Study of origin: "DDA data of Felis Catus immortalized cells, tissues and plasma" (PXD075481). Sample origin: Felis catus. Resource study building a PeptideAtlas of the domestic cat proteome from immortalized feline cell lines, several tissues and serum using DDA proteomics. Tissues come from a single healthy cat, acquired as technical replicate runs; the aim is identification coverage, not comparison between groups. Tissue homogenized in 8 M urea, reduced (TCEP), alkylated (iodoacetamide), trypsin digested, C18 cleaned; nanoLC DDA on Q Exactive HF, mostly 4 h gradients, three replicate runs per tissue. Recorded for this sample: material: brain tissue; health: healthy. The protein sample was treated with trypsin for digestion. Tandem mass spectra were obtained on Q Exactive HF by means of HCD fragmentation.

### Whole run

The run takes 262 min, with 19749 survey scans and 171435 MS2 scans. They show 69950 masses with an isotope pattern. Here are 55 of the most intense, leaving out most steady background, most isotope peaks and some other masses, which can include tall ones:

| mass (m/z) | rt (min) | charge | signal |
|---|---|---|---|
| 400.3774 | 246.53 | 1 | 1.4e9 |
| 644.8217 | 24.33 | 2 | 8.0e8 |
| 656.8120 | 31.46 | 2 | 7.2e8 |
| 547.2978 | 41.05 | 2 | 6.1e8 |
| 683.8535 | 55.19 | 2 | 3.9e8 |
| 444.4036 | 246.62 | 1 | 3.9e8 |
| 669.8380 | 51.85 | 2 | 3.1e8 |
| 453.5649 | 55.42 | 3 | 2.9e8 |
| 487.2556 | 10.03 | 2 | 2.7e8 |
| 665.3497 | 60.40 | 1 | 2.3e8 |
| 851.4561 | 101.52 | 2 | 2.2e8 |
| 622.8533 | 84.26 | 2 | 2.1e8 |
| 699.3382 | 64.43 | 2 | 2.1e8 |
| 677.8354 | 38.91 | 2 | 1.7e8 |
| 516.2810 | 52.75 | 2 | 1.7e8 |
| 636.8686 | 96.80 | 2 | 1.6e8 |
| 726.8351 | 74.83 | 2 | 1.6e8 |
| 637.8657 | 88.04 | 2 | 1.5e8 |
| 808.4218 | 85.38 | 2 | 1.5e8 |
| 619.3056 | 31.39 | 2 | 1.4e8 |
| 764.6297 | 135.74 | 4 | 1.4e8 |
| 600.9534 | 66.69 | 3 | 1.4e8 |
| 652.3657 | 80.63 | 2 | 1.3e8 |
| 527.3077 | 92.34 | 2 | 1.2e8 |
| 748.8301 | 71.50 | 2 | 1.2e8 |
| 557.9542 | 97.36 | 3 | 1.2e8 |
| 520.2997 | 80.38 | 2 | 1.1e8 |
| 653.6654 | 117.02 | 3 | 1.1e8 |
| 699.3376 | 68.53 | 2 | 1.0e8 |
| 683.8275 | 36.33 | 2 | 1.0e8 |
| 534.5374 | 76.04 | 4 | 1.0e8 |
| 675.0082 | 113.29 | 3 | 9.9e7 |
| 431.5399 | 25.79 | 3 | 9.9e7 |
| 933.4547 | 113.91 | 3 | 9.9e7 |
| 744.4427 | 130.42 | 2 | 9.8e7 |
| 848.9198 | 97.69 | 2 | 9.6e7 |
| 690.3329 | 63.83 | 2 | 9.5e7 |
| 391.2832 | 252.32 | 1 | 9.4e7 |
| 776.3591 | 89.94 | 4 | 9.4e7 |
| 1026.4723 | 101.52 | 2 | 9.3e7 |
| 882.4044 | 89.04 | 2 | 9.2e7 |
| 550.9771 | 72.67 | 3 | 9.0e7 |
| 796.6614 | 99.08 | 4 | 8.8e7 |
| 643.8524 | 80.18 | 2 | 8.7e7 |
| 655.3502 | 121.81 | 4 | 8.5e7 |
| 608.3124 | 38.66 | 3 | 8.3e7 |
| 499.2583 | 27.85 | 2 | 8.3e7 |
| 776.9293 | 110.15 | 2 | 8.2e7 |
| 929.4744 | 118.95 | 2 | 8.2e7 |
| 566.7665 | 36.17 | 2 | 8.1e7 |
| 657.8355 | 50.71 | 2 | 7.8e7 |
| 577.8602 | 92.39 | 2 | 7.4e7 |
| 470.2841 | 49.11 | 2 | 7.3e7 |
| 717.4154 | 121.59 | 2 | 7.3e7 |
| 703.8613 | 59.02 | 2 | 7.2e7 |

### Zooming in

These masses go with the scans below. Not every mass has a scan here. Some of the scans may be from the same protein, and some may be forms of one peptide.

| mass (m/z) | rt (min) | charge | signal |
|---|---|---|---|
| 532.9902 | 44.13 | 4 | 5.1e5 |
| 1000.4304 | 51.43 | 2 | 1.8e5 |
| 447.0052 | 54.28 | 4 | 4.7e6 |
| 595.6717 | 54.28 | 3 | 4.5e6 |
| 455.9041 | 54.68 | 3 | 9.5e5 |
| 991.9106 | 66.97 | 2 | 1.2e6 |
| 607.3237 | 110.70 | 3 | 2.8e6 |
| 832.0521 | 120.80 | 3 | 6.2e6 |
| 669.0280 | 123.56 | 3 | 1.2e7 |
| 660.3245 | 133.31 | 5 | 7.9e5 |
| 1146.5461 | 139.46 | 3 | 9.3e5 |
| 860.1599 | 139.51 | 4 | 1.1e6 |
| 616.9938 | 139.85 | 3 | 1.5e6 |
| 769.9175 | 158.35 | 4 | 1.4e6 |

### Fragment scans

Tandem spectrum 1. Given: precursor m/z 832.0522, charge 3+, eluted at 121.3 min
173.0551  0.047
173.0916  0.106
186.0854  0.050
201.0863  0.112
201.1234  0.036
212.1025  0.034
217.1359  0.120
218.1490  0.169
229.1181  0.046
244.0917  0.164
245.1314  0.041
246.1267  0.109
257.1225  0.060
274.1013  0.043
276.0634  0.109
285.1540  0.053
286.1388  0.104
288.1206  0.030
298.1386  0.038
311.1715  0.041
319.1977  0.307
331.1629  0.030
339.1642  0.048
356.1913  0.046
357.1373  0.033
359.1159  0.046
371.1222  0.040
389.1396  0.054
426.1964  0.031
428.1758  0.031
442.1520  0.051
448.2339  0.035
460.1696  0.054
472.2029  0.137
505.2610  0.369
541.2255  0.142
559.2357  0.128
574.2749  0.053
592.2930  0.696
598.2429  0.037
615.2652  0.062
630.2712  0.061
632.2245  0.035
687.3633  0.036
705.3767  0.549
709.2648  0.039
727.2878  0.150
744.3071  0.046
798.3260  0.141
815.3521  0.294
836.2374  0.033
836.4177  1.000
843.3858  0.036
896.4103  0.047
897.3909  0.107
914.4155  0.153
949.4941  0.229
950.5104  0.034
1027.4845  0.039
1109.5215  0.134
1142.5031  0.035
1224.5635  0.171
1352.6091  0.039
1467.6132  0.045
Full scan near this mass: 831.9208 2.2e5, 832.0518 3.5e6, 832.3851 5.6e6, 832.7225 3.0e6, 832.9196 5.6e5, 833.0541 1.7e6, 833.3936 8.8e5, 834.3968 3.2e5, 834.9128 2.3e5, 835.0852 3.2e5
Best hit: AEGSDVANAVLDGADC[Carbamidomethyl]IMLSGETAK
Posterior probability: 0.99
Source protein: Pyruvate kinase PKM (PKM, P11979)
Matched peaks:
y2 218.1490
y3 319.1977
y4 448.2339
y5 505.2610
y6 592.2930
y7 705.3767
y8 836.4177
y9 949.4941
y10 1109.5215
y11 1224.5635
y13 1352.6091
b2 201.0863
b5 460.1696
b6 559.2357
b7 630.2712
b8 744.3071
b9 815.3521
b10 914.4155
y2-NH3 201.1234
y6-H2O 574.2749
y7-H2O 687.3633
b5-H2O 442.1520
b6-H2O 541.2255
b8-NH3 727.2878
b9-NH3 798.3260
b10-H2O 896.4103
b10-NH3 897.3909
a2 173.0916
int DG 173.0551
int AN 186.0854
int IM-CO 217.1359
int LD 229.1181
int DGA 244.0917
int IM 245.1314
int ANA 257.1225
int EGS 274.1013
int DC[Carbamidomethyl] 276.0634
int VAN 285.1540
int DVA 286.1388
int GET 288.1206
int VANA 356.1913
int DGAD 359.1159

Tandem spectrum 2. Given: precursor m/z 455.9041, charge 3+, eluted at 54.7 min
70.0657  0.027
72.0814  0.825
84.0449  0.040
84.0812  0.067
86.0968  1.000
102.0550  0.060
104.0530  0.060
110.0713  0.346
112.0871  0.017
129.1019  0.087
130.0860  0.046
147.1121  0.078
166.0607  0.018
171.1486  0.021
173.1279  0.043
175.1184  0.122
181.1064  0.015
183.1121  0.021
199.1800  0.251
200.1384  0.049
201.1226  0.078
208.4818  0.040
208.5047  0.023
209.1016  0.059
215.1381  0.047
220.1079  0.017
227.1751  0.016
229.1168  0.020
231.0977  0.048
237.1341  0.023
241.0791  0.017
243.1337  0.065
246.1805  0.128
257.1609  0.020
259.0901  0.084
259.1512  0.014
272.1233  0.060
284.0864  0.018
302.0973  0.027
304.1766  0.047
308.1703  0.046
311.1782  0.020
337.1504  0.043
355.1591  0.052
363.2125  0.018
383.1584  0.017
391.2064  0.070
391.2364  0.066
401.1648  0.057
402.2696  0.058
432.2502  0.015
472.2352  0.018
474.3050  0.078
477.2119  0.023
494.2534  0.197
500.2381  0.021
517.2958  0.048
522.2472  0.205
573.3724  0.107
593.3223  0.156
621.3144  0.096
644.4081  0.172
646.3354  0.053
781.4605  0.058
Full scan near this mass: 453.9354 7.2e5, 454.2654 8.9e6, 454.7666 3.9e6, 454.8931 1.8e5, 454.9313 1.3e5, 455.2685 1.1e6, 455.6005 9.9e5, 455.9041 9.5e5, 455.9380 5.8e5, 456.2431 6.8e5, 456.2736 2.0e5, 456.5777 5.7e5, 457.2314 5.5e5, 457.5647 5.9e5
Best hit: RFSMVVEDGVVK
Posterior probability: 0.90
Source protein: Peroxiredoxin-5 (A0ABI7YRC6)
Matched peaks:
y1 147.1121
y2 246.1805
y3 2+ 173.1279
y4 402.2696
y5 517.2958
y5 2+ 259.1512
y6 646.3354
b2 304.1766
b3 391.2064
b4 522.2472
b5 621.3144
y1-H2O 129.1019
y1-NH3 130.0860
a3 363.2125
a4 494.2534
a5 593.3223
int DGV 272.1233
int EDG-H2O 284.0864
int EDG 302.0973
int VEDG 401.1648
imm(V) 72.0814
imm(E-H2O) 84.0449
imm(K-NH3) 84.0812
imm(E) 102.0550
imm(M) 104.0530
imm(R-NH3) 112.0871

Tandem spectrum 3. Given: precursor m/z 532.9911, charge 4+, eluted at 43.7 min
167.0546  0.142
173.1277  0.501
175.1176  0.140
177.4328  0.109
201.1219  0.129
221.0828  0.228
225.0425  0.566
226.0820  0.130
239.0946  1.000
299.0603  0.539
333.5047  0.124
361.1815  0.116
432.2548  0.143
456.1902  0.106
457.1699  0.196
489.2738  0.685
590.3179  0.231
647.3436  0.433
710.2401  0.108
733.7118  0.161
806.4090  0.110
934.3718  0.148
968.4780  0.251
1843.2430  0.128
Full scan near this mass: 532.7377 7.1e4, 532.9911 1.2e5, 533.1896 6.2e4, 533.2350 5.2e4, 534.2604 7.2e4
Best hit: QDFTVMDDHAGTYGTGERK with an M+1 precursor
Posterior probability: 0.90
Source protein: Microtubule-associated protein (MAPT, A0ABI7XG37)
Matched peaks:
y3 432.2548
y4 489.2738
y5 590.3179
y6 647.3436
y9 968.4780
b2-H2O 226.0820
b8-H2O 934.3718

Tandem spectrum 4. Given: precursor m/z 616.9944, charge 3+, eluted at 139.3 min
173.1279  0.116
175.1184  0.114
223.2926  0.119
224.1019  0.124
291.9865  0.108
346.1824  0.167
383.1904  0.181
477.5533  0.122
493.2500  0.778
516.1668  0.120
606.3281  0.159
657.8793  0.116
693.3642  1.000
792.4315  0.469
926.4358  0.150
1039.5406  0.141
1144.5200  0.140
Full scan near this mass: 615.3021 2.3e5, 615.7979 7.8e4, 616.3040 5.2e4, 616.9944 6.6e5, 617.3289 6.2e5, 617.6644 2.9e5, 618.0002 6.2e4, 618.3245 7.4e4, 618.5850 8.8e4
Best hit: ETGLLLDDSLVSLFGNR
Posterior probability: 0.90
Source protein: Peroxiredoxin-5 (A0ABI7YRC6)
Matched peaks:
y1 175.1184
y3 346.1824
y4 493.2500
y5 606.3281
y6 693.3642
y7 792.4315
b4-H2O 383.1904
b9-H2O 926.4358

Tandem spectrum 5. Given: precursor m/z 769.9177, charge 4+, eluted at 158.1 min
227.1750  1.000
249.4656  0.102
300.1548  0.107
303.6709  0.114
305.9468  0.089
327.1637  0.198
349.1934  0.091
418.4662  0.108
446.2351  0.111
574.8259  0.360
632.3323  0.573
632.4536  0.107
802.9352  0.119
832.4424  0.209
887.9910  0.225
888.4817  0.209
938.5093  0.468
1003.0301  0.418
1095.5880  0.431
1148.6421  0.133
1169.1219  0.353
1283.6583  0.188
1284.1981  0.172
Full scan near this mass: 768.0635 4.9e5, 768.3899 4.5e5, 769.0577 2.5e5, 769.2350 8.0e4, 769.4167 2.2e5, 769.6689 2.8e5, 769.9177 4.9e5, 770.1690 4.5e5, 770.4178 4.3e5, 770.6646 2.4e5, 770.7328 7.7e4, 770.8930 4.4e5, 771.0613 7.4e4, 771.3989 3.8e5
Best hit: LLADPTGAFGKETGLLLDDSLVSLFGNRR with an M+1 precursor
Posterior probability: 0.90
Source protein: Peroxiredoxin-5 (A0ABI7YRC6)
Matched peaks:
y10 1148.6421
y10 2+ 574.8259
y11 2+ 632.3323
y14 2+ 802.9352
y16 2+ 887.9910
y17 2+ 938.5093
y18 2+ 1003.0301
y20 2+ 1095.5880
y21 2+ 1169.1219
b2 227.1750
y7-NH3 832.4424
b13-H2O 1283.6583
int LAD 300.1548
int PTGA 327.1637

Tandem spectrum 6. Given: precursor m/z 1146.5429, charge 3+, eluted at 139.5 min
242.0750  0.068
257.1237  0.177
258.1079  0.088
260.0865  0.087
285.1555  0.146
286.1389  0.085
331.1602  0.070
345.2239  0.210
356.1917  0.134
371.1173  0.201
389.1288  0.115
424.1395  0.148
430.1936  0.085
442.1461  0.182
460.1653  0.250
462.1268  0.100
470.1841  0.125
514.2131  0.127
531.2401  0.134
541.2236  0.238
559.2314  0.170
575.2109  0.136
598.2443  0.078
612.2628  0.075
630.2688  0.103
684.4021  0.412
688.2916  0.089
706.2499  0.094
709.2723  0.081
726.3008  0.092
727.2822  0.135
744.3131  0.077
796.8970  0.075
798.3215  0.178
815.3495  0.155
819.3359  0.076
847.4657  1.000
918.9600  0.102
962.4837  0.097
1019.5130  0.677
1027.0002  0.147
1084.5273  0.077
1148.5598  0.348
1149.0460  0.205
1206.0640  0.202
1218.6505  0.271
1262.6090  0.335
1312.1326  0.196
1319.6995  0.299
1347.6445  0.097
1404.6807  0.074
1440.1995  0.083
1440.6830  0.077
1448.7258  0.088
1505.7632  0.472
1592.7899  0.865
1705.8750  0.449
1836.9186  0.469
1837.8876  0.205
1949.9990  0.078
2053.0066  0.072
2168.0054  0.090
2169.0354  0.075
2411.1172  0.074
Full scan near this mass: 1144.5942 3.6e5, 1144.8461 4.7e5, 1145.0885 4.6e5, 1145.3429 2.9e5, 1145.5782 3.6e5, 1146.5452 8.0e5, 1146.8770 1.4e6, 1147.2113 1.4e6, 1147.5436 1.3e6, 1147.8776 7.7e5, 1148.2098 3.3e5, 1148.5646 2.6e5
Relative to scan 1, this peptide measures about 943.47 Da heavier. Recurring here: that scan's b5, b6, b7, b8 and b9. Moved by the same mass: scan 1's y5 to 1448.7258 (y13 here), y10 to 2053.0066 (y19 here), y11 to 2168.0054 (y20 here).
Best hit: AEGSDVANAVLDGADCIMLSGETAKGDYPLEAVR
Posterior probability: 0.99
Source protein: Pyruvate kinase PKM (PKM, P11979)
Matched peaks:
y3 345.2239
y6 684.4021
y7 847.4657
y8 962.4837
y9 1019.5130
y11 1218.6505
y12 1319.6995
y13 1448.7258
y14 1505.7632
y15 1592.7899
y15 2+ 796.8970
y16 1705.8750
y17 1836.9186
y17 2+ 918.9600
y18 1949.9990
y19 2053.0066
y19 2+ 1027.0002
y20 2168.0054
y20 2+ 1084.5273
y22 2+ 1148.5598
y23 2411.1172
y23 2+ 1206.0640
y24 2+ 1262.6090
y25 2+ 1312.1326
y26 2+ 1347.6445
y27 2+ 1404.6807
y28 2+ 1440.1995
b3 258.1079
b5 460.1653
b6 559.2314
b7 630.2688
b8 744.3131
b9 815.3495
b6-H2O 541.2236
b7-H2O 612.2628
b8-H2O 726.3008
b8-NH3 727.2822
b9-NH3 798.3215
a6 531.2401
int GSD-H2O 242.0750
int ANA 257.1237
int GSD 260.0865
int VAN 285.1555
int DVA 286.1389
int VANA 356.1917
int EGSD 389.1288

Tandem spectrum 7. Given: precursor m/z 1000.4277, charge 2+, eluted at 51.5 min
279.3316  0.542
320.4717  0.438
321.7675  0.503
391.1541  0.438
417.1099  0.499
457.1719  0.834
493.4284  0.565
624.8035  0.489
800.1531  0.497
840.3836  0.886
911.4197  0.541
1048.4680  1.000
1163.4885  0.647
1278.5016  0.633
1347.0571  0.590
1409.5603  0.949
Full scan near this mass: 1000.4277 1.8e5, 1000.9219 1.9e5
Best hit: QDFTVMDDHAGTYGTGER
Posterior probability: 0.90
Source protein: Microtubule-associated protein (MAPT, A0ABI7XG37)
Matched peaks:
y8 840.3836
y9 911.4197
y10 1048.4680
y11 1163.4885
y12 1278.5016
y13 1409.5603
b3 391.1541

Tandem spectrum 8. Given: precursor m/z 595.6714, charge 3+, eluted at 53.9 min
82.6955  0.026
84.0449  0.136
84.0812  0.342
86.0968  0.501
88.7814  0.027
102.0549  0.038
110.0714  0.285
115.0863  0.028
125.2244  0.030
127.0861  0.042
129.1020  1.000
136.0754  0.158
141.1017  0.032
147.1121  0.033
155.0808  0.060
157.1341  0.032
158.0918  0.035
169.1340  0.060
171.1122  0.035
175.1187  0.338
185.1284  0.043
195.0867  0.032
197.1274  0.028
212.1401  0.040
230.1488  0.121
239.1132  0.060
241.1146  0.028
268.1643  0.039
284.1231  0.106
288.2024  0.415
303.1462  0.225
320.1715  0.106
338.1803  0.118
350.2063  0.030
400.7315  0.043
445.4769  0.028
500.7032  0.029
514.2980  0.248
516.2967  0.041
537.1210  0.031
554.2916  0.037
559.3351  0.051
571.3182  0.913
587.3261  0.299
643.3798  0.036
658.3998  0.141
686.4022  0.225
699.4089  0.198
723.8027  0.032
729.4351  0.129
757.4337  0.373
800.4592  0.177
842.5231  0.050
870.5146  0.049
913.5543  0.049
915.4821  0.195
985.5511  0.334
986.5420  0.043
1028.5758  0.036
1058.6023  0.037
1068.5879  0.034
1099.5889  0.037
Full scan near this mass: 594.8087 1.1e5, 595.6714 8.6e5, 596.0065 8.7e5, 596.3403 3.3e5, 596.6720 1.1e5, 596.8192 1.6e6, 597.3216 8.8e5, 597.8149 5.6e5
Best hit: YRPVAVALDTKGPEIR
Posterior probability: 0.99
Source protein: Pyruvate kinase PKM (PKM, P11979)
Matched peaks:
y1 175.1187
y2 288.2024
y4 514.2980
y5 571.3182
y6 699.4089
y6 2+ 350.2063
y7 800.4592
y7 2+ 400.7315
y8 915.4821
y9 1028.5758
y10 1099.5889
b2 320.1715
b4 516.2967
b5 587.3261
b6 686.4022
b7 757.4337
b8 870.5146
b9 985.5511
y1-NH3 158.0918
y5-NH3 554.2916
b2-NH3 303.1462
b10-H2O 1068.5879
a5 559.3351
a6 658.3998
a7 729.4351
a8 842.5231
int GP-CO 127.0861
int GP 155.0808
int AL-CO 157.1341
int PV-CO 169.1340
int VA 171.1122
int AL 185.1284
int PV 197.1274
int TK-H2O 212.1401
int TK 230.1488
int PVA 268.1643
int GPE 284.1231
imm(E-H2O) 84.0449
imm(K-NH3) 84.0812
imm(L/I) 86.0968
imm(E) 102.0549
imm(Y) 136.0754

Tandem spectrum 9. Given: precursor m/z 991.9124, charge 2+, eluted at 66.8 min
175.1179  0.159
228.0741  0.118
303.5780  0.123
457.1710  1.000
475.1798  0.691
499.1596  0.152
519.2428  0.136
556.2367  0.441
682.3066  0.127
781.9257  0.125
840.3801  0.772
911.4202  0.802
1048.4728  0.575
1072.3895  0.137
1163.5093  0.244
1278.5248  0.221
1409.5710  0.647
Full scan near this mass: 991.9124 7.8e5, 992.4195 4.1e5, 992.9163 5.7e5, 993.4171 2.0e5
Against scan 7, the neutral mass is about 17.03 Da lighter. The peaks in common include that scan's y8, y9, y10, y11, y12 and y13.
Best hit: [Gln->pyro-Glu]-QDFTVMDDHAGTYGTGER
Posterior probability: 0.99
Source protein: Microtubule-associated protein (MAPT, A0ABI7XG37)
Matched peaks:
y1 175.1179
y5 519.2428
y6 682.3066
y8 840.3801
y9 911.4202
y10 1048.4728
y11 1163.5093
y12 1278.5248
y13 1409.5710
b4 475.1798
b9 1072.3895
b4-H2O 457.1710
b5-H2O 556.2367
int MDDH 499.1596

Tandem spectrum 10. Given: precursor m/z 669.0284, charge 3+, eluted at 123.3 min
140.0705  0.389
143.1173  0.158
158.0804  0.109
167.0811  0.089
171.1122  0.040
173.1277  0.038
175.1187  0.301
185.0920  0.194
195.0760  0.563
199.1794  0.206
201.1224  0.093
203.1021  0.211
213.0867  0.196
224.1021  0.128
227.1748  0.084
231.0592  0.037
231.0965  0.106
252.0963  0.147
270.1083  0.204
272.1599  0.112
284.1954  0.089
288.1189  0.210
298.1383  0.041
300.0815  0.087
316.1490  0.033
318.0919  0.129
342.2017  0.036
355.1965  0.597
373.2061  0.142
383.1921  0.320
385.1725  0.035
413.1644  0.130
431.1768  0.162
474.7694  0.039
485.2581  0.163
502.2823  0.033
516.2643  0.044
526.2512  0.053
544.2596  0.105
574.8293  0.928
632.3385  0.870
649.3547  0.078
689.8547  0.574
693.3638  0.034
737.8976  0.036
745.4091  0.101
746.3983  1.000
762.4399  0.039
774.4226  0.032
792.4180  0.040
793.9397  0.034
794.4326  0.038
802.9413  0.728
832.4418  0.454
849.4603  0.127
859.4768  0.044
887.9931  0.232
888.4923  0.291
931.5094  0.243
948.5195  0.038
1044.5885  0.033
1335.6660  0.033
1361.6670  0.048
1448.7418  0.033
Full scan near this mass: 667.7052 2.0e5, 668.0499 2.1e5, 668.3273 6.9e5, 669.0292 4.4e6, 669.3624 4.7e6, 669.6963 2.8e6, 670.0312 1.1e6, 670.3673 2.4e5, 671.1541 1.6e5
Against scan 4, the neutral mass is about 156.10 Da heavier. Shared peaks include that scan's y1. Moved by the same mass: scan 4's y3 to 502.2823 (y4 here), y4 to 649.3547 (y5 here), y5 to 762.4399 (y6 here), y6 to 849.4603 (y7 here), y7 to 948.5195 (y8 here).
Best hit: ETGLLLDDSLVSLFGNRR
Posterior probability: 0.99
Source protein: Peroxiredoxin-5 (A0ABI7YRC6)
Matched peaks:
y1 175.1187
y4 502.2823
y5 649.3547
y6 762.4399
y7 849.4603
y8 948.5195
y8 2+ 474.7694
y10 2+ 574.8293
y11 2+ 632.3385
y12 2+ 689.8547
y13 2+ 746.3983
y14 2+ 802.9413
y15 2+ 859.4768
y16 2+ 887.9931
b2 231.0965
b3 288.1189
y4-NH3 485.2581
y6-NH3 745.4091
y6-NH3 2+ 373.2061
y7-NH3 832.4418
y8-NH3 931.5094
y9-NH3 1044.5885
y12-NH3 1361.6670
y14-H2O 2+ 793.9397
y14-NH3 2+ 794.4326
b2-H2O 213.0867
b3-H2O 270.1083
b4-H2O 383.1921
a2 203.1021
int GL-CO 143.1173
int GL 171.1122
int SL-CO 173.1277
int LL-CO 199.1794
int SL 201.1224
int LL 227.1748
int DD 231.0592
int TGL 272.1599
int GLL 284.1954
int DSL-H2O 298.1383
int DDS-H2O 300.0815
int DSL 316.1490
int DDS 318.0919
int LLD 342.2017
int LDDS 431.1768
y16 2+ isotope 888.4923

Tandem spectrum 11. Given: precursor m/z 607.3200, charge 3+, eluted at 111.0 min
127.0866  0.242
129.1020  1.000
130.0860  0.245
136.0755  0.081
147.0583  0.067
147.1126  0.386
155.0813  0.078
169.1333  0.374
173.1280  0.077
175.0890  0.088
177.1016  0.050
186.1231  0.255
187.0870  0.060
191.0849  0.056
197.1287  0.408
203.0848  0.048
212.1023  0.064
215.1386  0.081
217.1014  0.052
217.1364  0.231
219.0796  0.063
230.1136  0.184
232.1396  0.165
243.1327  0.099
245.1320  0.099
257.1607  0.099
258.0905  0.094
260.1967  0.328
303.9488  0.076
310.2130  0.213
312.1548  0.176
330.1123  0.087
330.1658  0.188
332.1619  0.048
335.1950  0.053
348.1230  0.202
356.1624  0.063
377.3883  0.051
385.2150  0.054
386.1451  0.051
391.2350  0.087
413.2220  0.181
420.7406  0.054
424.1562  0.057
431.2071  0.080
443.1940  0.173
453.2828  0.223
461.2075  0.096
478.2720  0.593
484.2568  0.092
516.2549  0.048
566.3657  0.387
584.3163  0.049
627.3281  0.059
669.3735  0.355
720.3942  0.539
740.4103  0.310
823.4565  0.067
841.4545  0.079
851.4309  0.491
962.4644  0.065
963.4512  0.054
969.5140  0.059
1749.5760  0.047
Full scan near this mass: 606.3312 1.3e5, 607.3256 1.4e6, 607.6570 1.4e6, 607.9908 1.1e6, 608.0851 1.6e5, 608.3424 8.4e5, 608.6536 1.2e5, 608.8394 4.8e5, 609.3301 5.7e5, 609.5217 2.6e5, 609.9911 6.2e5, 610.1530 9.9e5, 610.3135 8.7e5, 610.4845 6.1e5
Best hit: AGKPVICATQMLESMIK
Posterior probability: 0.99
Source protein: Pyruvate kinase PKM (PKM, P11979)
Matched peaks:
y1 147.1126
y2 260.1967
y3 391.2350
y4 478.2720
y6 720.3942
y7 851.4309
b3 257.1607
b5 453.2828
b6 566.3657
b7 669.3735
b7 2+ 335.1950
b8 740.4103
b9 841.4545
b10 969.5140
y1-H2O 129.1020
y1-NH3 130.0860
y8-NH3 962.4644
b9-H2O 823.4565
int PV-CO 169.1333
int GK 186.1231
int SM-CO 191.0849
int PV 197.1287
int TQ-H2O 212.1023
int LE-CO 215.1386
int IC 217.1014
int ML-CO 217.1364
int SM 219.0796
int TQ 230.1136
int LE 243.1327
int ML 245.1320
int PVI 310.2130
int LES-H2O 312.1548
int ESM-H2O 330.1123
int LES 330.1658
int SMI 332.1619
int ESM 348.1230
int PVIC 413.2220
int MLES 461.2075
int PVICA 484.2568

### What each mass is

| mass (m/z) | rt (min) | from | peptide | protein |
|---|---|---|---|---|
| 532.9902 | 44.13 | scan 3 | QDFTVMDDHAGTYGTGERK with an M+1 precursor | MAPT |
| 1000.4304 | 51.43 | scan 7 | QDFTVMDDHAGTYGTGER | MAPT |
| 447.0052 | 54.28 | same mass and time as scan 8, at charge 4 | YRPVAVALDTKGPEIR | PKM |
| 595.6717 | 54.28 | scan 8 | YRPVAVALDTKGPEIR | PKM |
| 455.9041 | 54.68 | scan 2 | RFSMVVEDGVVK | Peroxiredoxin-5 (A0ABI7YRC6) |
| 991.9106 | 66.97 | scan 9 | [Gln->pyro-Glu]-QDFTVMDDHAGTYGTGER | MAPT |
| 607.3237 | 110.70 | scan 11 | AGKPVICATQMLESMIK | PKM |
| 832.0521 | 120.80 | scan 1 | AEGSDVANAVLDGADC[Carbamidomethyl]IMLSGETAK | PKM |
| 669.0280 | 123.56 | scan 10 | ETGLLLDDSLVSLFGNRR | Peroxiredoxin-5 (A0ABI7YRC6) |
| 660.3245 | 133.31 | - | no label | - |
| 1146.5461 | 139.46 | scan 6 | AEGSDVANAVLDGADCIMLSGETAKGDYPLEAVR | PKM |
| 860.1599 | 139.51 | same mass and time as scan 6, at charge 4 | AEGSDVANAVLDGADCIMLSGETAKGDYPLEAVR | PKM |
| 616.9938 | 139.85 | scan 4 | ETGLLLDDSLVSLFGNR | Peroxiredoxin-5 (A0ABI7YRC6) |
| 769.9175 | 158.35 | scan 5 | LLADPTGAFGKETGLLLDDSLVSLFGNRR with an M+1 precursor | Peroxiredoxin-5 (A0ABI7YRC6) |

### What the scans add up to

- Scans 1, 6, 8 and 11: 4 peptides of Pyruvate kinase PKM (PKM, P11979). These scans cover residues 105-120, 320-336 and 343-376 of its 531 residues.
- Scans 2, 4, 5 and 10: 4 peptides of Peroxiredoxin-5 (A0ABI7YRC6). These scans cover residues 95-123 and 126-137 of its 160 residues.
- Scans 3, 7 and 9: 2 peptides of Microtubule-associated protein (MAPT, A0ABI7XG37). These scans cover residues 6-24 of its 835 residues.